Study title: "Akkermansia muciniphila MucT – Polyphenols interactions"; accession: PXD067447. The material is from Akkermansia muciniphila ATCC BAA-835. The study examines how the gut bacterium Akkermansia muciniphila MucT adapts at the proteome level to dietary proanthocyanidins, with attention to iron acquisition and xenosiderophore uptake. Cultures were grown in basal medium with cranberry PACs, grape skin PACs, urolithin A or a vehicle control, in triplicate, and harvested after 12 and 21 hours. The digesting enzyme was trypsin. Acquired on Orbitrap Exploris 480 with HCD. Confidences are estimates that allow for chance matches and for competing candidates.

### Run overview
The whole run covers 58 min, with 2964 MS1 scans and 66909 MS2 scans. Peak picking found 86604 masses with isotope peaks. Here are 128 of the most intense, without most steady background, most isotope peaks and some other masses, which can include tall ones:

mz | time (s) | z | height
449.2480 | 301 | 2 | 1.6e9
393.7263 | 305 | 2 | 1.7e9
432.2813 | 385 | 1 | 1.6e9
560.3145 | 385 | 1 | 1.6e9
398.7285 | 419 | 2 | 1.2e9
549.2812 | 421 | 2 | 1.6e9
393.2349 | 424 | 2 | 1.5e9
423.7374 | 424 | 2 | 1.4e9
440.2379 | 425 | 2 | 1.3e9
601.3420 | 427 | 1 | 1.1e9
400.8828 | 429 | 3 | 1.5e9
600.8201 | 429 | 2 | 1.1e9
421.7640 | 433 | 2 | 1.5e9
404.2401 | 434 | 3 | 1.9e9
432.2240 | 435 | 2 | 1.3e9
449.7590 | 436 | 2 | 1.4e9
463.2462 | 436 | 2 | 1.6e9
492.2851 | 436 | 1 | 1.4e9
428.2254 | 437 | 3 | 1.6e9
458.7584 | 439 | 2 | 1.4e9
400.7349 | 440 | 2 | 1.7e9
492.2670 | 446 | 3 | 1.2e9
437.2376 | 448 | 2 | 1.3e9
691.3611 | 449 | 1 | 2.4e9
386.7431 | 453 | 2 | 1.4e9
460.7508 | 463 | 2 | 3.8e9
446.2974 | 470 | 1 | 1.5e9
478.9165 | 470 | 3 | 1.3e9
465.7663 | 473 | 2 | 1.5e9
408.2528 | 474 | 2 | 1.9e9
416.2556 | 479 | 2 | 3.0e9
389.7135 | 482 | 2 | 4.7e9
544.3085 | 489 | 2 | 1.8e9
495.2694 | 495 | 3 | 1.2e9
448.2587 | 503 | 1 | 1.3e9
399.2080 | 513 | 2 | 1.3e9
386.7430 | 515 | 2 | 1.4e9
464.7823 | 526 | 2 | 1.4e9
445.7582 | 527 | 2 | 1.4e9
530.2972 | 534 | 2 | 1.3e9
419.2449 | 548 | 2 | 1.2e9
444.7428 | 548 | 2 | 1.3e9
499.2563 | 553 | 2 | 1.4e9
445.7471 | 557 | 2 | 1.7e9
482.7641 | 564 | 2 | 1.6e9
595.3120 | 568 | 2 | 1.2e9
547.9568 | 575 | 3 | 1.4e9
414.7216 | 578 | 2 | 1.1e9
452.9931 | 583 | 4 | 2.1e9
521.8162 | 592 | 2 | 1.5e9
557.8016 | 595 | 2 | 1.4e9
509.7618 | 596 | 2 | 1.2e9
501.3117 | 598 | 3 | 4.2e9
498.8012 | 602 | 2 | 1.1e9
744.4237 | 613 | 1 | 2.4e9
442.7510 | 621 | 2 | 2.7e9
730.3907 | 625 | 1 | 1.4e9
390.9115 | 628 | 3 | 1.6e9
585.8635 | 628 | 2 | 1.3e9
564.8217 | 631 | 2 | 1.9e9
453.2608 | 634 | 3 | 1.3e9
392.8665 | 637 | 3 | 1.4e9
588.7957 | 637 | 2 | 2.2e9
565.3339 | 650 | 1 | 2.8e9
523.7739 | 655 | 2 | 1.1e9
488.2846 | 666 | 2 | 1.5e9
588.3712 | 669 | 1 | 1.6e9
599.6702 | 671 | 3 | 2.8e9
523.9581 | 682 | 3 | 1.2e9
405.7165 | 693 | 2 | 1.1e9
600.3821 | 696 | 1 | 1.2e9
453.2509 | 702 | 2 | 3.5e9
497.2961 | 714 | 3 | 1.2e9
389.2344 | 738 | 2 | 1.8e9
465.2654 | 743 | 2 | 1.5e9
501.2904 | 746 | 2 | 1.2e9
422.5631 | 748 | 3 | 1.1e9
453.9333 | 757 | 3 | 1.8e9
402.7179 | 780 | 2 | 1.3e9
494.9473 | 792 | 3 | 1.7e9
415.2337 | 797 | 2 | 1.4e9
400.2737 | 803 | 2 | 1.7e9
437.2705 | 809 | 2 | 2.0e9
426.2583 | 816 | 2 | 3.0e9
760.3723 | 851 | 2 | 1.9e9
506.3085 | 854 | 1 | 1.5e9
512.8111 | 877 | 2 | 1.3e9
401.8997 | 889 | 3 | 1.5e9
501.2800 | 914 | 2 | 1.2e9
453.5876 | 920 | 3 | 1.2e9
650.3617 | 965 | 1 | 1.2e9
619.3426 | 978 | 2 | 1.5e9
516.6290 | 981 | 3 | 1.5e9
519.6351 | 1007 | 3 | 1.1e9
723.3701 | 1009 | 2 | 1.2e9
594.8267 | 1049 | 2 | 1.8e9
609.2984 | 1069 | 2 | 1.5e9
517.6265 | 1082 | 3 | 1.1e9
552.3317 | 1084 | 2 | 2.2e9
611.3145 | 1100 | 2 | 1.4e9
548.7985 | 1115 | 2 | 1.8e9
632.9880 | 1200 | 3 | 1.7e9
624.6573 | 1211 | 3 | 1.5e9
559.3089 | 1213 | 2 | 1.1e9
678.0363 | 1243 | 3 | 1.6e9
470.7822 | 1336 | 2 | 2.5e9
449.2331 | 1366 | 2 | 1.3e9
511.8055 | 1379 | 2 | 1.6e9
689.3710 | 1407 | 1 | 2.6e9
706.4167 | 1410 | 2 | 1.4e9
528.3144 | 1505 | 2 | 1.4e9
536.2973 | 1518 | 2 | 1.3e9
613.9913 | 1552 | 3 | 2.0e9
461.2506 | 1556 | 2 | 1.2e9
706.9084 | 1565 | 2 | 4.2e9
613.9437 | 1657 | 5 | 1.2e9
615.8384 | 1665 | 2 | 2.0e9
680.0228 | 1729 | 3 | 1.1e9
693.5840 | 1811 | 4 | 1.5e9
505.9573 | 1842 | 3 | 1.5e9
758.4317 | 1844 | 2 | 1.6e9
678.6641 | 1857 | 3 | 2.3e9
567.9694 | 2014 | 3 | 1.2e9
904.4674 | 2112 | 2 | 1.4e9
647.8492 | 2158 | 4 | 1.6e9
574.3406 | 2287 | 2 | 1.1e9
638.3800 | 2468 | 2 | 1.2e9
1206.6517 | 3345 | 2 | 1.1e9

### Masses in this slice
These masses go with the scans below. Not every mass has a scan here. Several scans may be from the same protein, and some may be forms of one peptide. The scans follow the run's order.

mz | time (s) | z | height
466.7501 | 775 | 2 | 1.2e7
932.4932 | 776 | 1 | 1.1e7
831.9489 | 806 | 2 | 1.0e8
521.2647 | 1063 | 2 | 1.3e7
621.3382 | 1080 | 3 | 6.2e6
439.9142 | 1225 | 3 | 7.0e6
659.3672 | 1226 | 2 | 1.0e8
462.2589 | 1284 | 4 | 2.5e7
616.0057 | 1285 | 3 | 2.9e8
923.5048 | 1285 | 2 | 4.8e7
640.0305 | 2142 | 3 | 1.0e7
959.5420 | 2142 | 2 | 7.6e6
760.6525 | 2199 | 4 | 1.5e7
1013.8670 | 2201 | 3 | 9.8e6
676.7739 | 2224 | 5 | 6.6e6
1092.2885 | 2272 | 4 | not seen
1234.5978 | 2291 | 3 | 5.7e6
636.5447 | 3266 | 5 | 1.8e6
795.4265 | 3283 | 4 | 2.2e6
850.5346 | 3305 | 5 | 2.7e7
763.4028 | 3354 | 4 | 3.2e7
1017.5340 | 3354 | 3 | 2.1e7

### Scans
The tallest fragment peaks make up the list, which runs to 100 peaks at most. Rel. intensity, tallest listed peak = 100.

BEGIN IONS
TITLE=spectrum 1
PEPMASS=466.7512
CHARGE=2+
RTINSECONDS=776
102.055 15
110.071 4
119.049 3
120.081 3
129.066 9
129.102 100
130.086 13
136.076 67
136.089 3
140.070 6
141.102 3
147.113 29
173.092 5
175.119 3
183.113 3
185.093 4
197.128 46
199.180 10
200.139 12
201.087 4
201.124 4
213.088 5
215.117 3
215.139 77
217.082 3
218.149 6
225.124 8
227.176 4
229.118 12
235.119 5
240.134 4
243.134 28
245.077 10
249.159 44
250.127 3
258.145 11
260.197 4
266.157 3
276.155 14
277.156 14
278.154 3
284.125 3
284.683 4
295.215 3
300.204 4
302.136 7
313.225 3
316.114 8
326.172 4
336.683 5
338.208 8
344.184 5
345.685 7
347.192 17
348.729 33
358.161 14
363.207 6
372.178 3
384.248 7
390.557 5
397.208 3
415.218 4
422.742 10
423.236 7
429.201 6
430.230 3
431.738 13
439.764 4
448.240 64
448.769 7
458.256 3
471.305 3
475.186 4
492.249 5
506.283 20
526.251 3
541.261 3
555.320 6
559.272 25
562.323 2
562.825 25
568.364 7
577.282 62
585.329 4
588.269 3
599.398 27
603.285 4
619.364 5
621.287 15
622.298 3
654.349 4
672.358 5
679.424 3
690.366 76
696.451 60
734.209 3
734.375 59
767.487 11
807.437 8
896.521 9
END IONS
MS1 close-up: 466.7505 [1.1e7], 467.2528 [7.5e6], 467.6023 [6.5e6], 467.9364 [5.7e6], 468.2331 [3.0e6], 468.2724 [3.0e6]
Candidates, best first:
#1 EILETAEK	0.99
From: UDP-glucose 4-epimerase (Amuc_1125, B2UR66)
Fragment matches:
y(1)-H2O	129.10
a(2)	215.14
y(6)	690.37
y(4)	448.24
y(5)	577.28
y(1)	147.11
b(2)	243.13
y(5)-H2O	559.27
y(3)	347.19
a(1)	102.06
y(2)	276.16
y(1)-NH3	130.09
y(2)-H2O	258.15
b(3)-H2O	338.21
b(2)-H2O	225.12
y(6)²⁺	345.69
internal ETA	302.14
y(6)-H2O²⁺	336.68
internal LET	344.18
y(6)-H2O	672.36
internal LETA	415.22
internal LET-H2O	326.17
internal ETA-H2O	284.13
y(4)-H2O	430.23

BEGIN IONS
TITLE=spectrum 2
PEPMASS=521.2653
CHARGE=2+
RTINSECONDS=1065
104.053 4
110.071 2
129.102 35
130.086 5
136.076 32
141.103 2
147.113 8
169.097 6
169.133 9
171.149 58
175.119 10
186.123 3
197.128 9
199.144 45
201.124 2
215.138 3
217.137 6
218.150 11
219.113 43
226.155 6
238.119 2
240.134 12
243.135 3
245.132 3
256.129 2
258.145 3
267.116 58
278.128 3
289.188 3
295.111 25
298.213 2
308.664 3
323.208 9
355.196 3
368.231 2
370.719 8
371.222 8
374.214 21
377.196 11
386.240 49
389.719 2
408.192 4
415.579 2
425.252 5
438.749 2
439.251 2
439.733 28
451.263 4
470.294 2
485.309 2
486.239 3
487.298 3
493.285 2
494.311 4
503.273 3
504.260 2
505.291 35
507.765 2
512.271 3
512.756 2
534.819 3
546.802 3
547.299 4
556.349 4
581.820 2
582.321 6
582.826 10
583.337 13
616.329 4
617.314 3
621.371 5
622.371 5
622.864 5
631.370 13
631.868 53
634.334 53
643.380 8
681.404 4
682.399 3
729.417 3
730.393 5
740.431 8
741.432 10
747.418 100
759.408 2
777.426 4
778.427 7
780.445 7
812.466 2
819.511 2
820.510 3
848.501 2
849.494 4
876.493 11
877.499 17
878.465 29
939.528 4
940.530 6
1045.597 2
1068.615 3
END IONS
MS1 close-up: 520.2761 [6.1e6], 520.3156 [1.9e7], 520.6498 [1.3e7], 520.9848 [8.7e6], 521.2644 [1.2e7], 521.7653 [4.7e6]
Candidates, best first:
#1 YMLEKVCR	0.99
From: UDP-glucose 4-epimerase (Amuc_1125, B2UR66)
Fragment matches:
y(6)	747.42
a(2)	267.12
y(5)	634.33
y(4)	505.29
immonium Y	136.08
y(7)	878.47
y(7)²⁺	439.73
b(2)	295.11
y(6)²⁺	374.21
internal EK-H2O	240.13
y(3)	377.20
y(1)	175.12
internal ML-CO	217.14
y(6)-NH3	730.39
y(5)-H2O	616.33
immonium M	104.05
b(3)	408.19
y(2)	278.13
internal LE	243.14
internal LE-CO	215.14
y(5)-NH3	617.31
internal EK	258.15
y(5)-H2O²⁺	308.66
internal ML	245.13
prec-NH3²⁺	512.76
internal LEKV	470.29
Likely interfering peptide: VVVPPKGAAPSAVPAAK, charge 3, m/z 520.32; its peaks: y(1) 147.11, b(2) 199.14, y(2) 218.15, y(3) 289.19, b(3) 298.21, y(4) 386.24, y(5) 485.31, y(6) 556.35, y(7) 643.38, y(8) 740.43, b(9) 819.51, y(11) 939.53

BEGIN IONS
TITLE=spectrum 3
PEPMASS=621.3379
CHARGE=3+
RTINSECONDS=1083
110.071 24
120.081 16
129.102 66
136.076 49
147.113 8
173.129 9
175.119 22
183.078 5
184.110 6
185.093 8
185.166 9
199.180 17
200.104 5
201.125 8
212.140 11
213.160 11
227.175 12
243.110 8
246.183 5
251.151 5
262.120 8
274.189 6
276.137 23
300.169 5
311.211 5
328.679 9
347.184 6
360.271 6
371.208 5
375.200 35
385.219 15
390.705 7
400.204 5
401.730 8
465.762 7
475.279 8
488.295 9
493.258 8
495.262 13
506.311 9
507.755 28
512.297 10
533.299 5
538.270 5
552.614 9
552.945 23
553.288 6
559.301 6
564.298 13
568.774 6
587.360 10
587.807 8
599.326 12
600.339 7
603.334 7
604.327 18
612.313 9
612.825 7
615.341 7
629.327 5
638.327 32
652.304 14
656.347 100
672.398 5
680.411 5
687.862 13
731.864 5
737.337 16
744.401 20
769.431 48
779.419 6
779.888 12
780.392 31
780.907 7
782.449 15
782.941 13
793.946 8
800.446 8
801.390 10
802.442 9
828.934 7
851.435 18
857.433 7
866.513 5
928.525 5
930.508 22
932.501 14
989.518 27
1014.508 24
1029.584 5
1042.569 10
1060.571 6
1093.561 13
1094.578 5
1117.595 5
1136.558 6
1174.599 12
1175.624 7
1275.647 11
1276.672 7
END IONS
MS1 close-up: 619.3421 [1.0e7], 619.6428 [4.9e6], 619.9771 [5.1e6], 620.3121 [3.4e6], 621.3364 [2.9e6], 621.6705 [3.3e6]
Candidates, best first:
#1 M[+15.9949]KVLVTGGAGYIGSHTVR	0.99
From: UDP-glucose 4-epimerase (Amuc_1125, B2UR66)
Fragment matches:
y(6)	656.35
immonium Y	136.08
y(7)	769.43
b(3)	375.20
y(13)²⁺	638.33
y(9)	989.52
immonium H	110.07
b(2)	276.14
b(10)	930.51
y(1)	175.12
b(15)²⁺	744.40
y(7)²⁺	385.22
y(8)	932.50
y(9)²⁺	495.26
y(14)²⁺	687.86
b(11)	1093.56
y(5)	599.33
y(12)	1174.60
y(13)	1275.65
b(2)-CH4SO	212.14
internal VL	213.16
b(5)	587.36
y(4)	512.30
y(6)²⁺	328.68
internal VT-CO	173.13
b(4)	488.30
b(8)	802.44
internal VL-CO	185.17
y(12)²⁺	587.81
y(16)²⁺	793.95
internal GGAG	243.11
internal VT	201.13
b(8)²⁺	401.73
prec-H2O³⁺	615.34
b(10)²⁺	465.76
y(2)	274.19
y(11)²⁺	559.30
y(10)	1060.57
y(11)	1117.60
b(10)-CH4SO	866.51
y(13)-H2O²⁺	629.33
b(3)-CH4SO	311.21
y(5)²⁺	300.17

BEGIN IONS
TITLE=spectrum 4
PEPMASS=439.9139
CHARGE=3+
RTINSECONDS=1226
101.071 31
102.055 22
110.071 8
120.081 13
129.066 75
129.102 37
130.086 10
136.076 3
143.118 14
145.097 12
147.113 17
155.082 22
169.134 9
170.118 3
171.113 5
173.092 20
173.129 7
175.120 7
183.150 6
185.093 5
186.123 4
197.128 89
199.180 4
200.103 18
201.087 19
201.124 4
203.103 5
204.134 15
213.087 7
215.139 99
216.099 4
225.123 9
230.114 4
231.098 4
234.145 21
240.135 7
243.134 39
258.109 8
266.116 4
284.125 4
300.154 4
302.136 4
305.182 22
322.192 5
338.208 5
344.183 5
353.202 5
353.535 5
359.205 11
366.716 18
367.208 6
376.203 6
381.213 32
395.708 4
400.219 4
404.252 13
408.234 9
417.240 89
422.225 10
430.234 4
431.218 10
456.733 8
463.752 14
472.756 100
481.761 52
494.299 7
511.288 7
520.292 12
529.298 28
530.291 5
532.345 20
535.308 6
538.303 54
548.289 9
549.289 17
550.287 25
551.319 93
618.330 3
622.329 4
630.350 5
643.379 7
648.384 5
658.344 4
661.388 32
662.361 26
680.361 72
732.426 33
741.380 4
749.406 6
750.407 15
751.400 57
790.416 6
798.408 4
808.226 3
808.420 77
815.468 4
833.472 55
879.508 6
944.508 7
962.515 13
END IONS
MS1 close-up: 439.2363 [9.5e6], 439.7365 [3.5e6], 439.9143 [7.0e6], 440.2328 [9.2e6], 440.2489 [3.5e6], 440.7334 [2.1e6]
Relative to scan 1, the neutral mass is about 385.23 Da heavier. Recurring here: scan 1's b(2) and y(1). Shifted by that mass, divided by the ion's charge: scan 1's y(2) to 661.39 (y(6) here), y(3) to 732.43 (y(7) here), y(4) to 833.47 (y(8) here), y(5) to 962.52 (y(9) here), y(6)²⁺ to 538.30 (y(10)²⁺ here).
Candidates, best first:
#1 EILETAEKVTGK	0.99
From: UDP-glucose 4-epimerase (Amuc_1125, B2UR66)
Fragment matches:
y(9)-H2O²⁺	472.76
a(2)	215.14
y(8)²⁺	417.24
y(8)	833.47
y(10)²⁺	538.30
y(9)²⁺	481.76
b(2)	243.13
y(1)-H2O	129.10
y(7)	732.43
y(6)	661.39
y(10)-H2O²⁺	529.30
a(1)	102.06
internal TA-H2O	155.08
y(3)	305.18
internal TA	173.09
y(5)	532.35
internal AE	201.09
y(7)²⁺	366.72
b(10)-NH3²⁺	549.29
y(1)	147.11
y(2)	204.13
y(4)	404.25
y(9)	962.52
internal TA-CO	145.10
y(10)³⁺	359.21
y(1)-NH3	130.09
b(2)-H2O	225.12
y(8)-H2O²⁺	408.23
y(6)-H2O	643.38
internal ET-H2O	213.09
internal VT-CO	173.13
y(9)-H2O	944.51
b(3)-H2O	338.21
y(6)-H2O²⁺	322.19
internal ET-CO	203.10
internal LET	344.18
internal ETA	302.14
y(8)-H2O	815.47
internal ET	231.10
internal VT	201.12
internal ETA-H2O	284.13
y(2)-H2O	186.12
Likely interfering peptide: AGAEGLFSK, charge 2, m/z 440.23; its peaks: b(2) 129.07, b(3) 200.10, y(2) 234.15, y(3) 381.21, y(4) 494.30, y(5) 551.32, y(6) 680.36, y(7) 751.40, y(8) 808.42

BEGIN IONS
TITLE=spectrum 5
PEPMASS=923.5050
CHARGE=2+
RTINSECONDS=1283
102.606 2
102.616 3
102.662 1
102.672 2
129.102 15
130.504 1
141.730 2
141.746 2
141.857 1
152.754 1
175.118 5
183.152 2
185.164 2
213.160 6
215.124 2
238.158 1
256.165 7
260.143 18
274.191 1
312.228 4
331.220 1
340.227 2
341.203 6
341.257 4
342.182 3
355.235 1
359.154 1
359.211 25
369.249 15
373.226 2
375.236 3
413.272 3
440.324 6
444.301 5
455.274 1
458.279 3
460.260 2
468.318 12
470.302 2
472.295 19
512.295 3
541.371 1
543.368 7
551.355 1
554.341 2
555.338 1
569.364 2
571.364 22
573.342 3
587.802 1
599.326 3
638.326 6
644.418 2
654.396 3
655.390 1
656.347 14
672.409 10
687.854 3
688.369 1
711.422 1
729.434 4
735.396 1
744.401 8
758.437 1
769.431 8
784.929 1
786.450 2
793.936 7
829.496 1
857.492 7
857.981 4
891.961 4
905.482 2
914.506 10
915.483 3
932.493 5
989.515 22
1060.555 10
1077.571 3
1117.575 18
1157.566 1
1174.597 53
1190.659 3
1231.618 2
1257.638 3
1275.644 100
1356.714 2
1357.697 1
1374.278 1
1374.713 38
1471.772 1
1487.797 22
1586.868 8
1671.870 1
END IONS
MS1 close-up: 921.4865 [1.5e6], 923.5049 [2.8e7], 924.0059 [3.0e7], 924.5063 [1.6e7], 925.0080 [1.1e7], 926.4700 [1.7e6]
Compared with scan 3, the neutral mass is about 16.00 Da lighter. Recurring here: that scan's y(10), y(11), y(12), y(12)²⁺, y(13), y(13)²⁺, y(14)²⁺ and y(16)²⁺. Shifted by that mass: scan 3's b(2) to 260.14, b(3) to 359.21, b(4) to 472.30, b(5) to 571.36, b(8) to 786.45.
Candidates, best first:
#1 MKVLVTGGAGYIGSHTVR	0.99
From: UDP-glucose 4-epimerase (Amuc_1125, B2UR66)
Fragment matches:
y(13)	1275.64
y(12)	1174.60
y(14)	1374.71
b(3)	359.21
y(9)	989.52
b(5)	571.36
y(15)	1487.80
b(4)	472.30
b(2)	260.14
y(11)	1117.58
y(6)	656.35
b(6)	672.41
y(10)	1060.56
b(10)	914.51
y(7)	769.43
y(16)	1586.87
y(15)²⁺	744.40
b(9)	857.49
y(16)²⁺	793.94
a(5)	543.37
internal KVLV	440.32
internal VL	213.16
b(3)-H2O	341.20
y(13)²⁺	638.33
y(8)	932.49
a(4)	444.30
y(1)	175.12
b(7)	729.43
y(17)²⁺	857.98
internal KVL	341.26
internal VLV	312.23
b(6)-H2O	654.40
y(14)²⁺	687.85
b(12)	1190.66
b(11)	1077.57
y(3)	375.24
y(4)	512.30
y(13)-H2O	1257.64
y(5)	599.33
b(3)-NH3	342.18
b(8)	786.45
internal VL-CO	185.16
a(6)	644.42
b(5)-NH3	554.34
y(14)-H2O	1356.71
y(14)-NH3	1357.70
y(12)²⁺	587.80
b(15)	1471.77
a(3)	331.22
a(9)	829.50
b(6)-NH3	655.39
y(12)-NH3	1157.57
b(7)-H2O	711.42
y(15)-H2O²⁺	735.40
y(16)-H2O²⁺	784.93

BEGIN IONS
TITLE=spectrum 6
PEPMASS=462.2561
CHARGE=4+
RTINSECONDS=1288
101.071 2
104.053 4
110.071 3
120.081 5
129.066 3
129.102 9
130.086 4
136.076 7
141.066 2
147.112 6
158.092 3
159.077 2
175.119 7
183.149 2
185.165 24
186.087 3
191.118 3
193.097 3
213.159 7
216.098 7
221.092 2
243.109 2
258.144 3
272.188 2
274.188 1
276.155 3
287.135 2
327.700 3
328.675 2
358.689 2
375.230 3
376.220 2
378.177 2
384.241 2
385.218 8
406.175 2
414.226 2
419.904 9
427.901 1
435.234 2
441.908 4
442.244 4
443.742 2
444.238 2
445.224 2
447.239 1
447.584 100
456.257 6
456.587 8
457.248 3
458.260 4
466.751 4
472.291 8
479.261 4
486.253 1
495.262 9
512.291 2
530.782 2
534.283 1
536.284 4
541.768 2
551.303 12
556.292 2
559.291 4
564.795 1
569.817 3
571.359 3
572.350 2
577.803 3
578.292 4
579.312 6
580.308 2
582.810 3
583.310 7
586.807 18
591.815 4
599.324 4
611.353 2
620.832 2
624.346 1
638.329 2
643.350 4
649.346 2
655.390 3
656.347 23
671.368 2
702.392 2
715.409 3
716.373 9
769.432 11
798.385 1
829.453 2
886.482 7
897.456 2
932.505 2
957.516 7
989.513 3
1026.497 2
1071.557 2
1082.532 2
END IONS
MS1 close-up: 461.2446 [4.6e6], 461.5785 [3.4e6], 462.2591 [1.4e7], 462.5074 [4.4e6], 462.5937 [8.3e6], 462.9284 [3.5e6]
Same neutral mass as scan 5, at another charge and at about the same time. Shared peaks include scan 5's y(3), y(4), y(5), y(6), y(7), y(8), y(9) and y(13)²⁺.
Candidates, best first:
#1 MKVLVTGGAGYIGSHTVR	0.99
From: UDP-glucose 4-epimerase (Amuc_1125, B2UR66)
Fragment matches:
y(6)	656.35
y(7)	769.43
y(9)²⁺	495.26
y(7)²⁺	385.22
b(4)	472.29
immonium Y	136.08
y(1)	175.12
internal TGG	216.10
immonium M	104.05
y(11)²⁺	559.29
y(8)²⁺	466.75
y(5)	599.32
y(3)	375.23
b(6)-H2O²⁺	327.70
immonium H	110.07
y(9)	989.51
y(1)-NH3	158.09
b(5)	571.36
internal VTG	258.14
b(6)-NH3	655.39
internal GGA	186.09
y(13)²⁺	638.33
y(6)²⁺	328.68
y(10)²⁺	530.78
y(4)	512.29
internal TGGA	287.14
y(7)-H2O²⁺	376.22
internal GGAG	243.11
y(8)	932.51
b(13)²⁺	624.35
y(9)-H2O²⁺	486.25
y(2)	274.19

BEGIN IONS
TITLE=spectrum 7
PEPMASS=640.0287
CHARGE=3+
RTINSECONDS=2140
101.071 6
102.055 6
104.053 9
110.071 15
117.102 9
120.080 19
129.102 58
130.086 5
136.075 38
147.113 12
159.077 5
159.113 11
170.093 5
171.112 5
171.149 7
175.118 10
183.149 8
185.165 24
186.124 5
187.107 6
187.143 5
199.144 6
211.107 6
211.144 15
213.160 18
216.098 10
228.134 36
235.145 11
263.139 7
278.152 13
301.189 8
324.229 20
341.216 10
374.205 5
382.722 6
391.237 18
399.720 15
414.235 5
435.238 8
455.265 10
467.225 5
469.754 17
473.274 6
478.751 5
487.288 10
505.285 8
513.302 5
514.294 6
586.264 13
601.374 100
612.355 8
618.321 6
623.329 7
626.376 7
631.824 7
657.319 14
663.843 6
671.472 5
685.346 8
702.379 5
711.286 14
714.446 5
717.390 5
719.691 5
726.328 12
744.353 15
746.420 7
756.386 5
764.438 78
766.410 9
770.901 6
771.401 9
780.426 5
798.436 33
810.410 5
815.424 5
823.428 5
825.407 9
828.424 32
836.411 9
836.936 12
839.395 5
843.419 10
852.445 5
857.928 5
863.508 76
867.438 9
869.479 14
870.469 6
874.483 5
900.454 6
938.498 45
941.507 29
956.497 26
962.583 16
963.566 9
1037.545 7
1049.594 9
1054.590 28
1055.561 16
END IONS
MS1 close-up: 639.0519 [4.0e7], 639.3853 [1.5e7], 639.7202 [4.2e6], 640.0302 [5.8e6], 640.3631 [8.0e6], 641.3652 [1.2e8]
Candidates, best first:
#1 LVKGDLGDASVVYPLLMK	0.99
From: UDP-glucose 4-epimerase (Amuc_1125, B2UR66)
Fragment matches:
y(5)	601.37
y(6)	764.44
y(7)	863.51
y(1)-H2O	129.10
b(10)-H2O	938.50
immonium Y	136.08
b(8)	798.44
b(10)	956.50
a(2)	185.17
b(3)-NH3	324.23
b(2)	213.16
y(3)	391.24
b(10)-H2O²⁺	469.75
b(11)	1055.56
y(8)	962.58
b(8)²⁺	399.72
internal PL	211.14
b(9)	869.48
y(2)	278.15
y(1)	147.11
internal VY-CO	235.15
internal SV-CO	159.11
internal PLLM	455.27
y(4)-NH3	487.29
y(9)	1049.59
immonium M	104.05
y(5)²⁺	301.19
internal PL-CO	183.15
b(9)²⁺	435.24
internal VV-CO	171.15
b(11)-H2O	1037.55
internal VY	263.14
b(6)	626.38
internal SV	187.11
y(8)-NH3²⁺	473.27
internal VV	199.14
y(6)²⁺	382.72
b(5)	513.30
internal KGDL	414.24
internal KG	186.12
b(9)-NH3	852.45
b(8)-H2O	780.43
b(10)²⁺	478.75
internal AS	159.08
internal LG	171.11
y(1)-NH3	130.09
y(3)-NH3	374.21

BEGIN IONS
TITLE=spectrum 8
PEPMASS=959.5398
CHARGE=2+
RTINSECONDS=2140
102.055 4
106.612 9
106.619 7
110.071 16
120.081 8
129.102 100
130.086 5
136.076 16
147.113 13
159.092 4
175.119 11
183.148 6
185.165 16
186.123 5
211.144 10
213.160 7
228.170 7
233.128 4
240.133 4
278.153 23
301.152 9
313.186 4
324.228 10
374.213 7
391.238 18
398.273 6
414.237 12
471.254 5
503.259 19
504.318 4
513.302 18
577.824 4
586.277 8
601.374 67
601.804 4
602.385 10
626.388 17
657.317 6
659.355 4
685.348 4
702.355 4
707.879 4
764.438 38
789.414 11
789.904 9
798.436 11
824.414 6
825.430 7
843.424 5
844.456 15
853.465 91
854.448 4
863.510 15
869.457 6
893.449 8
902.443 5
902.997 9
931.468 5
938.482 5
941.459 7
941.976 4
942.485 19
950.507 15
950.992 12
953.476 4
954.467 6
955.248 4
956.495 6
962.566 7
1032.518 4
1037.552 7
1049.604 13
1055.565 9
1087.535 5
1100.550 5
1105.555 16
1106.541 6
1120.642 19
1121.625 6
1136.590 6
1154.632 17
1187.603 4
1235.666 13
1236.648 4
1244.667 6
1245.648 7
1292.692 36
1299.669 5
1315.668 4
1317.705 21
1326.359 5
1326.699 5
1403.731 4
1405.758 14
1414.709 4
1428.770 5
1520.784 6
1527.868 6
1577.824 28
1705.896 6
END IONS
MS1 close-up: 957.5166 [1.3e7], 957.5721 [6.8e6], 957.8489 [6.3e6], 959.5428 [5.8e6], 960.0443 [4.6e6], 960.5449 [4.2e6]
The same neutral mass as scan 7, at another charge and at about the same time. Recurring here: scan 7's y(1), y(2), y(3), y(5), y(6), y(7), y(8) and y(9).
Candidates, best first:
#1 LVKGDLGDASVVYPLLMK	0.99
From: UDP-glucose 4-epimerase (Amuc_1125, B2UR66)
Fragment matches:
y(1)-H2O	129.10
y(16)²⁺	853.47
y(5)	601.37
y(6)	764.44
y(12)	1292.69
y(15)	1577.82
y(2)	278.15
b(13)	1317.71
y(10)	1120.64
y(3)	391.24
b(5)	513.30
b(12)	1154.63
b(6)	626.39
a(2)	185.17
immonium Y	136.08
y(16)-H2O²⁺	844.46
y(7)	863.51
y(13)	1405.76
y(1)	147.11
y(11)	1235.67
y(9)	1049.60
internal KGDL	414.24
y(15)²⁺	789.41
b(8)	798.44
b(3)-NH3	324.23
internal PL	211.14
y(17)²⁺	903.00
internal KGD	301.15
b(11)	1055.57
b(2)	213.16
y(3)-NH3	374.21
y(8)	962.57
internal VK	228.17
b(11)-H2O	1037.55
y(14)	1520.78
b(4)	398.27
b(10)	956.50
internal PL-CO	183.15
y(16)	1705.90
internal KG	186.12
y(1)-NH3	130.09
b(10)-H2O	938.48
b(13)²⁺	659.36
b(14)²⁺	707.88
y(4)	504.32
b(12)²⁺	577.82

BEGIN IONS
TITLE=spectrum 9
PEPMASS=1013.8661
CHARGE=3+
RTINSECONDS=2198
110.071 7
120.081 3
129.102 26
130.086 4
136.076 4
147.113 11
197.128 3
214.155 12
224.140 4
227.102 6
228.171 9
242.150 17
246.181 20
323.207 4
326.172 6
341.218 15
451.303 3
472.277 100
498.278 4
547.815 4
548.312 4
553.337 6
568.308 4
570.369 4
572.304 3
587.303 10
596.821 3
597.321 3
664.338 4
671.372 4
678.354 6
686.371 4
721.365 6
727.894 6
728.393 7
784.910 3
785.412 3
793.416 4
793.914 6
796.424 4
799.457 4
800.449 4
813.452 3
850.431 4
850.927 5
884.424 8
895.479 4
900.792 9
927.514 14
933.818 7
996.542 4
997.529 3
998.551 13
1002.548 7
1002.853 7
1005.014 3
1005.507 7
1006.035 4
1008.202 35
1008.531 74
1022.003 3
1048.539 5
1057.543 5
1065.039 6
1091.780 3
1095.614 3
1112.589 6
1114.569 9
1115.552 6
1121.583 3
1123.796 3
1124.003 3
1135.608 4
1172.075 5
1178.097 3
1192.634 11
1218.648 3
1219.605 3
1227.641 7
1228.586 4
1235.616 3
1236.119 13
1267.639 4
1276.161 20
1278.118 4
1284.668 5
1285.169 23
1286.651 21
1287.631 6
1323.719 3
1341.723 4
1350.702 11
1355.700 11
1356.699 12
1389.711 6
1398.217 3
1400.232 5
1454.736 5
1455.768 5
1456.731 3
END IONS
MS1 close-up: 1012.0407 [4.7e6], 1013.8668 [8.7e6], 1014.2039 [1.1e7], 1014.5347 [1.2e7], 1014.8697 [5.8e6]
Candidates, best first:
#1 QLVKTGADVTVLDNMVYGHAGALVDPEVK	0.99
From: UDP-glucose 4-epimerase (Amuc_1125, B2UR66)
Fragment matches:
y(4)	472.28
y(1)-H2O	129.10
y(2)	246.18
b(2)	242.15
b(3)	341.22
y(9)	927.51
y(10)	998.55
y(13) iso1	1356.70
a(2)	214.16
y(13)	1355.70
y(12)	1192.63
y(1)	147.11
y(5)	587.30
y(2)-H2O	228.17
b(14)²⁺ iso1	728.39
immonium H	110.07
y(19)-NH3²⁺	1005.51
internal PE	227.10
b(14)²⁺	727.89
b(15)²⁺ iso1	793.91
b(5)-NH3	553.34
y(13)²⁺	678.35
internal PEV	326.17
b(20)-NH3²⁺	1048.54
y(16)²⁺ iso1	850.93
b(25)²⁺	1284.67
b(2)-H2O	224.14
b(3)-H2O	323.21
b(10)-NH3	996.54
y(6)	686.37
y(7)	799.46
y(11)²⁺	568.31
b(15)²⁺	793.42
b(8)-NH3	796.42
y(11)	1135.61
immonium Y	136.08
b(10)-H2O²⁺	498.28
y(1)-NH3	130.09
y(16)²⁺	850.43
b(11)-NH3²⁺	548.31
b(9)-NH3	895.48
b(11)-H2O²⁺	547.82
y(19)-H2O²⁺	1005.01
b(15)-NH3²⁺ iso1	785.41
y(12)²⁺ iso1	597.32
b(4)-H2O	451.30
b(11)-NH3	1095.61
b(8)	813.45
b(15)-NH3²⁺	784.91
y(12)²⁺	596.82
y(24)²⁺	1235.62
b(13)-NH3	1323.72

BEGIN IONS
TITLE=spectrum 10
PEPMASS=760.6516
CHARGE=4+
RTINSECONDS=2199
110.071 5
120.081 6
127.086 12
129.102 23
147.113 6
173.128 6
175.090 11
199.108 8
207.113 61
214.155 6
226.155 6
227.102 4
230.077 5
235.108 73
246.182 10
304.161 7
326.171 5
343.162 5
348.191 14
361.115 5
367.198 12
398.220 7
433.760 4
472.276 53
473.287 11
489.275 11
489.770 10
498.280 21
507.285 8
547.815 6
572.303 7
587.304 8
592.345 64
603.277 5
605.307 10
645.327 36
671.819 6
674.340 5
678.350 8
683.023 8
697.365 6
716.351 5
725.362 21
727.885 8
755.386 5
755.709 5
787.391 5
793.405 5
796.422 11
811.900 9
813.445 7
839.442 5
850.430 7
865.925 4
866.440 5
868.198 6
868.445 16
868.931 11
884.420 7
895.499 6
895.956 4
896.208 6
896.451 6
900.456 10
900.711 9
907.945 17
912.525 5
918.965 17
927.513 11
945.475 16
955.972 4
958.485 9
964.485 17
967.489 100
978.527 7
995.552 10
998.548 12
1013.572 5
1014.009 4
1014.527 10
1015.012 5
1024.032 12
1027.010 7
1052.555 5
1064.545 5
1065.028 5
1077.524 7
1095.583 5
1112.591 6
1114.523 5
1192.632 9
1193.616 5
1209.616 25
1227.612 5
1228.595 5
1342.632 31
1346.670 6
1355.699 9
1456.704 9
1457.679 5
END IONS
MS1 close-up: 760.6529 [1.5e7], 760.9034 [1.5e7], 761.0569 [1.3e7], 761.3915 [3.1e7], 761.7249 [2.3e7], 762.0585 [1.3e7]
The same neutral mass as scan 9, in a different charge state and at about the same time. Shared peaks include that scan's y(4), y(5), y(9), y(10), y(12), y(13), y(13)²⁺ and y(16)²⁺.
Candidates, best first:
#1 QLVKTGADVTVLDNMVYGHAGALVDPEVK	0.99
From: UDP-glucose 4-epimerase (Amuc_1125, B2UR66)
Fragment matches:
y(4)	472.28
y(1)-H2O	129.10
b(10)-H2O²⁺	498.28
y(18)²⁺	964.49
y(17)²⁺	907.95
y(10)	998.55
y(9)	927.51
b(8)-NH3	796.42
y(2)	246.18
y(26)³⁺	900.46
b(10)-H2O	995.55
y(13)	1355.70
y(12)	1192.63
b(10)²⁺	507.29
y(5)	587.30
y(13)²⁺	678.35
b(14)²⁺	727.89
y(16)²⁺	850.43
b(8)	813.45
y(12)³⁺	398.22
b(4)-H2O²⁺	226.16
b(11)-H2O²⁺	547.82
a(2)	214.16
b(9)-NH3	895.50
y(1)	147.11
b(9)	912.53
b(11)-NH3	1095.58
b(10)	1013.57
immonium H	110.07
y(20)²⁺	1064.55
internal LDN	343.16
internal DNM	361.12
internal PEV	326.17
b(15)²⁺	793.41
y(18)-NH3²⁺	955.97
y(19)²⁺	1014.01
Likely interfering peptide: SFLPTIFEHPYEIDPKYGK, charge 3, m/z 761.05; its peaks: b(2) 235.11, b(3) 348.19, y(3) 367.20, y(5) 592.35, y(10) 1209.62, y(11) 1346.67

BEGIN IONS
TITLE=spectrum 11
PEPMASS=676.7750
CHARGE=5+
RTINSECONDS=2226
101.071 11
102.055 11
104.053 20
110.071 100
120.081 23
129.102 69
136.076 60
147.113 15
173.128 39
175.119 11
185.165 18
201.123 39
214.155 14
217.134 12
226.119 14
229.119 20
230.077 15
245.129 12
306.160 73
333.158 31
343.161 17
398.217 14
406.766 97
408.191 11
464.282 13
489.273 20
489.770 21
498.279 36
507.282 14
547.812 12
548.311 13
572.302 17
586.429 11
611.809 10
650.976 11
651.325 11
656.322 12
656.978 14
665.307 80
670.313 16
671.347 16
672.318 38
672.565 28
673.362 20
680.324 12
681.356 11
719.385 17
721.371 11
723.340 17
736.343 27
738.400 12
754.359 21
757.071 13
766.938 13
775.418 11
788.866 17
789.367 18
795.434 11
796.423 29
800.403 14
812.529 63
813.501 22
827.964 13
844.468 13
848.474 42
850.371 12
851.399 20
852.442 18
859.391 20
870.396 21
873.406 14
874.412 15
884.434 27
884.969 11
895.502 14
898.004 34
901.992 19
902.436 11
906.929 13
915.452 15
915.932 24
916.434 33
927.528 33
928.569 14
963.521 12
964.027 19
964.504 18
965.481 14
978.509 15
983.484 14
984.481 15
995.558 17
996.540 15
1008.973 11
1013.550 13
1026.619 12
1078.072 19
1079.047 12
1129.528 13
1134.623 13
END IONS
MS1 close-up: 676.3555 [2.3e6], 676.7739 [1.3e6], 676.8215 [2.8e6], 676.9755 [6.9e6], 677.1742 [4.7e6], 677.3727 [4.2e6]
Compared with scan 10, the neutral mass is about 340.26 Da heavier. The peaks in common include that scan's b(10), b(10)²⁺ and y(1). Moved by the same mass, divided by the ion's charge: scan 10's y(2) to 586.43 (y(5) here), y(4) to 812.53 (y(7) here), y(13)²⁺ to 848.47 (y(16)²⁺ here), y(17)²⁺ to 1078.07 (y(20)²⁺ here), y(18)²⁺ to 1134.62 (y(21)²⁺ here).
Candidates, best first:
#1 QLVKTGADVTVLDNMVYGHAGALVDPEVKLVK	0.90
From: UDP-glucose 4-epimerase (Amuc_1125, B2UR66)
Fragment matches:
immonium H	110.07
y(7)²⁺	406.77
y(1)-H2O	129.10
y(7)	812.53
immonium Y	136.08
y(16)²⁺	848.47
b(10)-H2O²⁺	498.28
y(17)²⁺	898.00
b(8)-NH3	796.42
prec-NH3⁵⁺	673.36
immonium M	104.05
y(18)²⁺ iso1	964.03
y(20)²⁺	1078.07
internal LDN	343.16
b(14)-NH3²⁺	719.39
b(10)-H2O	995.56
y(1)	147.11
b(10)-NH3	996.54
b(10)²⁺	507.28
a(2)	214.16
b(8)-H2O²⁺	398.22
b(9)-NH3	895.50
y(15)²⁺	766.94
b(10)	1013.55
y(8)²⁺	464.28
y(21)²⁺	1134.62
b(11)-NH3²⁺	548.31
y(18)²⁺	963.52
b(11)-H2O²⁺	547.81
y(9)	1026.62
b(19)³⁺	681.36
immonium E	102.06
y(5)	586.43
b(8)-H2O	795.43
a(1)	101.07
Likely interfering peptide: EADKPFYLYMSHYAIHAPFDMR, charge 4, m/z 676.32; its peaks: y(1) 175.12, y(2) 306.16, y(5) 665.31, y(6) 736.34, b(7) 851.40, y(7) 873.41

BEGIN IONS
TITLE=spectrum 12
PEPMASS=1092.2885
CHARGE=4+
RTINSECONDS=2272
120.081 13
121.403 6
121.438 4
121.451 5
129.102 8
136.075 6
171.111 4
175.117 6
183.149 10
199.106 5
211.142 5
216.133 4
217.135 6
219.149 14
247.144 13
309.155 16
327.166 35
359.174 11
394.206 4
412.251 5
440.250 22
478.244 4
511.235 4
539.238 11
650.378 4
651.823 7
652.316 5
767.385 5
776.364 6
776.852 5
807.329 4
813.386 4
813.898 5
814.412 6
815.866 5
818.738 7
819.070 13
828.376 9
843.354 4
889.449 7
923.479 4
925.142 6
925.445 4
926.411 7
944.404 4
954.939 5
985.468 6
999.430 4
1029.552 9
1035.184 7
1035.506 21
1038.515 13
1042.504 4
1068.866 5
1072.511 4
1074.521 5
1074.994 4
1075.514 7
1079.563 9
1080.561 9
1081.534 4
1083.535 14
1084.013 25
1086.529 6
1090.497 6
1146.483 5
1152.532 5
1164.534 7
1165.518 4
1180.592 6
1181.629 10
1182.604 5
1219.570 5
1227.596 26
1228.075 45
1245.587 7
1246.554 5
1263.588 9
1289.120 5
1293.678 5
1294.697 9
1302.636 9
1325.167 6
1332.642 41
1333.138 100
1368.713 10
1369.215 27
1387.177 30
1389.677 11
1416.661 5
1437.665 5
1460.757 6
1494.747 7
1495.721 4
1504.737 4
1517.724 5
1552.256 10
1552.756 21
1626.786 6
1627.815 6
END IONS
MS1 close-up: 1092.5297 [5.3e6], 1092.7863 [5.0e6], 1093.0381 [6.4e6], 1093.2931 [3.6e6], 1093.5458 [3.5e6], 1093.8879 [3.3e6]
Candidates, best first:
#1 FVFSSTCATYGVPTQIPIPETEKQDPINPYGSSKYMLEK	0.90
From: UDP-glucose 4-epimerase (Amuc_1125, B2UR66)
Fragment matches:
y(23)²⁺ iso1	1333.14
y(23)²⁺	1332.64
y(21)²⁺	1227.60
y(27)²⁺ iso1	1552.76
a(2)	219.15
immonium F	120.08
b(2)	247.14
y(21)³⁺ iso1	819.07
y(27)²⁺	1552.26
y(11)	1302.64
b(12)	1263.59
y(1)-H2O	129.10
y(21)³⁺	818.74
b(9)-H2O	926.41
y(26)-H2O²⁺	1494.75
y(27)³⁺	1035.18
y(11)²⁺	651.82
immonium Y	136.08
y(14)	1626.79
y(12)	1416.66
y(14)²⁺	813.90
b(11)-H2O	1146.48
internal PTQIPI	650.38
b(9)	944.40
y(9)	1042.50
b(8)	843.35
b(3)	394.21

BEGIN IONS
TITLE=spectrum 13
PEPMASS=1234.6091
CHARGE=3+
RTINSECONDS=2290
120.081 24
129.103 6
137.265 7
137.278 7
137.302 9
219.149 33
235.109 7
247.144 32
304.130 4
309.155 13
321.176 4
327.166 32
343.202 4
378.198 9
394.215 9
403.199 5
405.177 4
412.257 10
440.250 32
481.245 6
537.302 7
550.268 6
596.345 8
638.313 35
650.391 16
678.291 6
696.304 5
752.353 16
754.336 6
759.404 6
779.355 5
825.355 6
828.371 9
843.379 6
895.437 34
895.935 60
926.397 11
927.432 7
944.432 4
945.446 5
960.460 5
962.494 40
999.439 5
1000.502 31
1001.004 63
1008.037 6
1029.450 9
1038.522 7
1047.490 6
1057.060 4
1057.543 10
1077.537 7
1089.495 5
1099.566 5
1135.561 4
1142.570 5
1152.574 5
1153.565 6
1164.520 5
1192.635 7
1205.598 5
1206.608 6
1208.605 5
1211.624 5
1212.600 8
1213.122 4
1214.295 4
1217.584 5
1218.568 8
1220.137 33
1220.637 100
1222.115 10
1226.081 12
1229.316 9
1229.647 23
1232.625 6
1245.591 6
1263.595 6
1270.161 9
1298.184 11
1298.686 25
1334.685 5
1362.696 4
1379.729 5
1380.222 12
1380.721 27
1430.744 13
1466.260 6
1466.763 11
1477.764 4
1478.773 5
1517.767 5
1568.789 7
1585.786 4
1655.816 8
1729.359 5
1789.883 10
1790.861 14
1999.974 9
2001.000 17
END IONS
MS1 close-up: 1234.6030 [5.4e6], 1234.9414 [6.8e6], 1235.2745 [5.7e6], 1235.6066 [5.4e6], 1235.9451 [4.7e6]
Relative to scan 12, the neutral mass is about 664.32 Da lighter. Shared peaks include that scan's b(2), b(3) and b(12). Moved by the same mass, divided by the ion's charge: scan 12's y(11) to 638.31 (y(6) here), y(12) to 752.35 (y(7) here), y(21)²⁺ to 895.44 (y(16)²⁺ here), y(23)²⁺ to 1000.50 (y(18)²⁺ here).
Candidates, best first:
#1 FVFSSTCATYGVPTQIPIPETEKQDPINPYGSSK	0.99
From: UDP-glucose 4-epimerase (Amuc_1125, B2UR66)
Fragment matches:
y(18)²⁺ iso1	1001.00
y(16)²⁺ iso1	895.94
y(9)	962.49
y(6)	638.31
y(16)²⁺	895.44
y(22)²⁺	1220.14
a(2)	219.15
b(2)	247.14
internal PTQI	440.25
internal PTQ	327.17
y(18)²⁺	1000.50
y(25)²⁺ iso2	1380.72
y(24)²⁺ iso1	1298.69
immonium F	120.08
y(7)	752.35
internal PTQIPI	650.39
internal PTQ-H2O	309.16
y(25)²⁺ iso1	1380.22
b(9)-H2O	926.40
b(27)-H2O²⁺	1466.76
y(24)²⁺	1298.18
y(16)	1789.88
y(4)	378.20
b(3)	394.22
y(18)	1999.97
y(10)	1077.54
b(8)-H2O	825.36
b(12)	1263.60
b(12)-H2O	1245.59
b(7)-H2O	754.34
b(4)	481.25
b(8)	843.38
y(1)-H2O	129.10
y(11) iso1	1206.61
b(5)-H2O	550.27
b(10)-H2O	1089.50
y(32)³⁺	1152.57
b(11)	1164.52
y(11)	1205.60
y(22)-NH3²⁺	1211.62
y(25)²⁺	1379.73
internal PYGS	405.18
y(19)²⁺	1057.06
b(9)	944.43
internal TQI	343.20
y(3)	321.18

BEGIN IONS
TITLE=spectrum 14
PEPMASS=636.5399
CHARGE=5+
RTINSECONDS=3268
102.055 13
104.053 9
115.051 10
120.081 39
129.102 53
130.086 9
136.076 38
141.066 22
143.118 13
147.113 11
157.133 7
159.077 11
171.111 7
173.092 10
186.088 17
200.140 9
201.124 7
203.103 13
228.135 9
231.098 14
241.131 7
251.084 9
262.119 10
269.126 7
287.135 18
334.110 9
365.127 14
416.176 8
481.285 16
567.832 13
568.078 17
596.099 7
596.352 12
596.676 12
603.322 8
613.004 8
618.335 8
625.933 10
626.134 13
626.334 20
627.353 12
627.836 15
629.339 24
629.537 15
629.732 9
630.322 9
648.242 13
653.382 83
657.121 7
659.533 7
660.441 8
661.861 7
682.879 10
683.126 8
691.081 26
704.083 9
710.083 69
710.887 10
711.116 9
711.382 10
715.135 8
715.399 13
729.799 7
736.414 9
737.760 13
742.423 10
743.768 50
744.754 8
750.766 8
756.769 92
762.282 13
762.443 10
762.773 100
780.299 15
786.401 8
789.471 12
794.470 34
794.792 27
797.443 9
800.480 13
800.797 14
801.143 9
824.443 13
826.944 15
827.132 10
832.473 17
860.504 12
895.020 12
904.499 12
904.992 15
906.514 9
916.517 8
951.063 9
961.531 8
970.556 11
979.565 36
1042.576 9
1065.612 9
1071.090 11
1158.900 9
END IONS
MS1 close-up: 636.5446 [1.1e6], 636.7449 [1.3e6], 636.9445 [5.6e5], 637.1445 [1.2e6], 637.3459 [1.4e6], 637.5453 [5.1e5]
Candidates, best first:
#1 GGATECFNLGTGLGLSVREILETAEKVTGKK	0.99
From: UDP-glucose 4-epimerase (Amuc_1125, B2UR66)
Fragment matches:
y(22)³⁺	762.77
y(18)³⁺	653.38
y(20)³⁺	710.08
y(1)-H2O	129.10
y(21)³⁺	743.77
immonium F	120.08
y(18)²⁺	979.57
y(19)³⁺	691.08
b(4)	287.14
b(3)	186.09
y(9)²⁺	481.29
b(8)	780.30
internal CFN	365.13
y(23)³⁺	800.48
b(7)-H2O	648.24
b(8)-H2O	762.28
immonium E	102.06
y(8)	860.50
y(16)³⁺	596.68
y(7)	789.47
y(1)	147.11
y(18)-H2O²⁺	970.56
b(2)	115.05
internal GLG	228.14
y(1)-NH3	130.09
internal TEC	334.11
y(17)²⁺	951.06
y(6)	660.44
b(5)	416.18
b(4)-H2O	269.13

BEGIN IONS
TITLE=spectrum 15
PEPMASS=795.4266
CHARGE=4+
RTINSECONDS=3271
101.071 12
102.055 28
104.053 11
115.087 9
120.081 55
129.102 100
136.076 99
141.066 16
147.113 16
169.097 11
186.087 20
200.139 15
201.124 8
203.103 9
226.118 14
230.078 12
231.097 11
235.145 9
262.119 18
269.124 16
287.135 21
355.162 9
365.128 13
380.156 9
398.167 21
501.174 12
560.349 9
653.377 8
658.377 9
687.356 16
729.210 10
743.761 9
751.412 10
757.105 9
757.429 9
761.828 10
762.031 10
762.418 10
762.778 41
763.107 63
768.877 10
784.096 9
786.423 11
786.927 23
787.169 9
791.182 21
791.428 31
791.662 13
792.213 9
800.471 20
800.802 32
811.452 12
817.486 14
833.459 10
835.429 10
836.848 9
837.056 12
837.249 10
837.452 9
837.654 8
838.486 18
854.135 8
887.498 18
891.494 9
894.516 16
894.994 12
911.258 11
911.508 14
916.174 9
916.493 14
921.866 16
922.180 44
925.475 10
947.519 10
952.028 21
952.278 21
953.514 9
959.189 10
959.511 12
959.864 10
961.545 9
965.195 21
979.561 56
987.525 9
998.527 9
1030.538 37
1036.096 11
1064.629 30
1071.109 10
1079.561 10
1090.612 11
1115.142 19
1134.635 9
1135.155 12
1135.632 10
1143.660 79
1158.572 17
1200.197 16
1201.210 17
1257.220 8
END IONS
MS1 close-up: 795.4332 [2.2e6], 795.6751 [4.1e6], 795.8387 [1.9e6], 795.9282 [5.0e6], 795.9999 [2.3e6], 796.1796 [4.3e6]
Same neutral mass as scan 14, in a different charge state and at about the same time. Recurring here: that scan's b(3), b(4), y(1), y(18)²⁺, y(18)³⁺, y(21)³⁺, y(22)³⁺ and y(23)³⁺.
Candidates, best first:
#1 GGATECFNLGTGLGLSVREILETAEKVTGKK	0.90
From: UDP-glucose 4-epimerase (Amuc_1125, B2UR66)
Fragment matches:
y(1)-H2O	129.10
y(22)²⁺	1143.66
y(22)³⁺ iso1	763.11
y(18)²⁺	979.56
immonium F	120.08
y(22)³⁺	762.78
y(23)³⁺ iso1	800.80
prec-NH3⁴⁺ iso1	791.43
y(20)²⁺	1064.63
immonium E	102.06
b(4)	287.14
prec-NH3⁴⁺	791.18
b(5)-H2O	398.17
b(3)	186.09
y(23)³⁺	800.47
y(21)²⁺	1115.14
y(24)³⁺	838.49
y(25)³⁺	887.50
y(1)	147.11
b(4)-H2O	269.12
y(23)²⁺	1200.20
y(16)²⁺	894.52
internal CFN	365.13
b(6)-H2O	501.17
y(22)-NH3²⁺	1135.16
y(19)²⁺	1036.10
y(10)	1090.61
y(28)³⁺	998.53
y(21)³⁺	743.76
y(22)-H2O²⁺	1134.64
y(18)³⁺	653.38
y(24)²⁺	1257.22

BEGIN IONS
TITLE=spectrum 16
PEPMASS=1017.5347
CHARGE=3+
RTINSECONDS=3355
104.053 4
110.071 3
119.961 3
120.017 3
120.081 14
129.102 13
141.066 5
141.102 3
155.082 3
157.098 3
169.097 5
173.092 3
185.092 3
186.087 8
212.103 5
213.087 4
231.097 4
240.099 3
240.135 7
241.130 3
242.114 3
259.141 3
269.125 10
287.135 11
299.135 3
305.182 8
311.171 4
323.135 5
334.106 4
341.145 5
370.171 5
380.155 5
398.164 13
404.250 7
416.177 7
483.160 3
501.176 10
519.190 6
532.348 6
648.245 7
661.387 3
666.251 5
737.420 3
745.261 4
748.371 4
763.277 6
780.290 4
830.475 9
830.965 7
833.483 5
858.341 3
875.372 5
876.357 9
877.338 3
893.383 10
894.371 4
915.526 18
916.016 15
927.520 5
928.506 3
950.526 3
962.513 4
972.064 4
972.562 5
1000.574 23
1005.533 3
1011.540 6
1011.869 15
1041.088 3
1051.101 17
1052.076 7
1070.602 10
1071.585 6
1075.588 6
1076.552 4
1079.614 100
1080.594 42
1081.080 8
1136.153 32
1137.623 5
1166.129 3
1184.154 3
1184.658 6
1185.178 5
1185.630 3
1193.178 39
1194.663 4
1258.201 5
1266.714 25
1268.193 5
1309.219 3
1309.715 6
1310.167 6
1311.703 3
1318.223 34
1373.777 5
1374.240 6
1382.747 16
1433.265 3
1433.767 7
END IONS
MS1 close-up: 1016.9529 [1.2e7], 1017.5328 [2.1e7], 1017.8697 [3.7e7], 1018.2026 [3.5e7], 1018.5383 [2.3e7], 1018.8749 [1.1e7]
Compared with scan 14, the neutral mass is about 128.08 Da lighter. The peaks in common include scan 14's b(3), b(4), b(5) and b(8). Moved by the same mass, divided by the ion's charge: that scan's y(6) to 532.35 (y(5) here), y(7) to 661.39 (y(6) here), y(18)²⁺ to 915.53 (y(17)²⁺ here).
Candidates, best first:
#1 GGATECFNLGTGLGLSVREILETAEKVTGK	0.99
From: UDP-glucose 4-epimerase (Amuc_1125, B2UR66)
Fragment matches:
y(21)²⁺	1079.61
y(23)²⁺	1193.18
y(25)²⁺	1318.22
y(22)²⁺	1136.15
y(24)²⁺	1266.71
y(19)²⁺	1000.57
y(17)²⁺	915.53
y(20)²⁺	1051.10
y(26)²⁺	1382.75
prec-NH3³⁺	1011.87
immonium F	120.08
b(5)-H2O	398.16
y(1)-H2O	129.10
b(4)	287.14
y(21)-H2O²⁺	1070.60
b(6)-H2O	501.18
b(4)-H2O	269.13
b(9)	893.38
y(15)²⁺	830.48
b(9)-NH3	876.36
b(3)	186.09
y(3)	305.18
y(4)	404.25
b(7)-H2O	648.25
b(5)	416.18
y(27)²⁺ iso1	1433.77
y(10)	1075.59
y(25)-NH3²⁺	1309.72
b(6)	519.19
y(5)	532.35
y(26)-NH3²⁺	1374.24
b(8)-NH3	763.28
prec-H2O³⁺	1011.54
y(23)-NH3²⁺	1184.66
b(7)	666.25
y(8)	833.48
y(18)²⁺ iso1	972.56
b(9)-H2O	875.37
y(24)-NH3²⁺	1258.20
y(9)	962.51
b(8)	780.29
internal TEC	334.11
y(18)²⁺	972.06
internal TE	231.10
internal TE-H2O	213.09
y(27)²⁺	1433.27
internal AT	173.09
y(13)²⁺	737.42
y(23)-H2O²⁺	1184.15
y(25)-H2O²⁺	1309.22
internal AT-H2O	155.08
a(4)	259.14
y(6)	661.39

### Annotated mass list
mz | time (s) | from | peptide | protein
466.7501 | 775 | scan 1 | EILETAEK | UDP-glucose 4-epimerase (B2UR66)
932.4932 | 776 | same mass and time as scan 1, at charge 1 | EILETAEK | UDP-glucose 4-epimerase (B2UR66)
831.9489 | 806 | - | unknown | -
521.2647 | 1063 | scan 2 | YMLEKVCR | UDP-glucose 4-epimerase (B2UR66)
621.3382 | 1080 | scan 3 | M[+15.9949]KVLVTGGAGYIGSHTVR | UDP-glucose 4-epimerase (B2UR66)
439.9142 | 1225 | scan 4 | EILETAEKVTGK | UDP-glucose 4-epimerase (B2UR66)
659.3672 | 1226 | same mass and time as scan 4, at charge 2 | EILETAEKVTGK | UDP-glucose 4-epimerase (B2UR66)
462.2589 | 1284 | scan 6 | MKVLVTGGAGYIGSHTVR | UDP-glucose 4-epimerase (B2UR66)
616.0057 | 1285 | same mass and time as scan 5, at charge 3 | MKVLVTGGAGYIGSHTVR | UDP-glucose 4-epimerase (B2UR66)
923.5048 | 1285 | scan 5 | MKVLVTGGAGYIGSHTVR | UDP-glucose 4-epimerase (B2UR66)
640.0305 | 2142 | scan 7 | LVKGDLGDASVVYPLLMK | UDP-glucose 4-epimerase (B2UR66)
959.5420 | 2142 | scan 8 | LVKGDLGDASVVYPLLMK | UDP-glucose 4-epimerase (B2UR66)
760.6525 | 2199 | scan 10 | QLVKTGADVTVLDNMVYGHAGALVDPEVK | UDP-glucose 4-epimerase (B2UR66)
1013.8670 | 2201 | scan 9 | QLVKTGADVTVLDNMVYGHAGALVDPEVK | UDP-glucose 4-epimerase (B2UR66)
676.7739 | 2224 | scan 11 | QLVKTGADVTVLDNMVYGHAGALVDPEVKLVK | UDP-glucose 4-epimerase (B2UR66)
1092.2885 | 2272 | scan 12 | FVFSSTCATYGVPTQIPIPETEKQDPINPYGSSKYMLEK | UDP-glucose 4-epimerase (B2UR66)
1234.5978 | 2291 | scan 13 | FVFSSTCATYGVPTQIPIPETEKQDPINPYGSSK | UDP-glucose 4-epimerase (B2UR66)
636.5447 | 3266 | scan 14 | GGATECFNLGTGLGLSVREILETAEKVTGKK | UDP-glucose 4-epimerase (B2UR66)
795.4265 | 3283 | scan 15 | GGATECFNLGTGLGLSVREILETAEKVTGKK | UDP-glucose 4-epimerase (B2UR66)
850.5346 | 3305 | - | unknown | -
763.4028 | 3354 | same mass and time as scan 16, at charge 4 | GGATECFNLGTGLGLSVREILETAEKVTGK | UDP-glucose 4-epimerase (B2UR66)
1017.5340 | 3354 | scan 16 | GGATECFNLGTGLGLSVREILETAEKVTGK | UDP-glucose 4-epimerase (B2UR66)

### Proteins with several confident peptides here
- Scans 1, 2, 3, 4, 5, 6, 7, 8, 9, 10, 11, 12, 13, 14, 15 and 16: 11 peptides of UDP-glucose 4-epimerase (Amuc_1125, B2UR66). These scans cover residues 1-65, 113-154 and 244-274 of its 329 residues.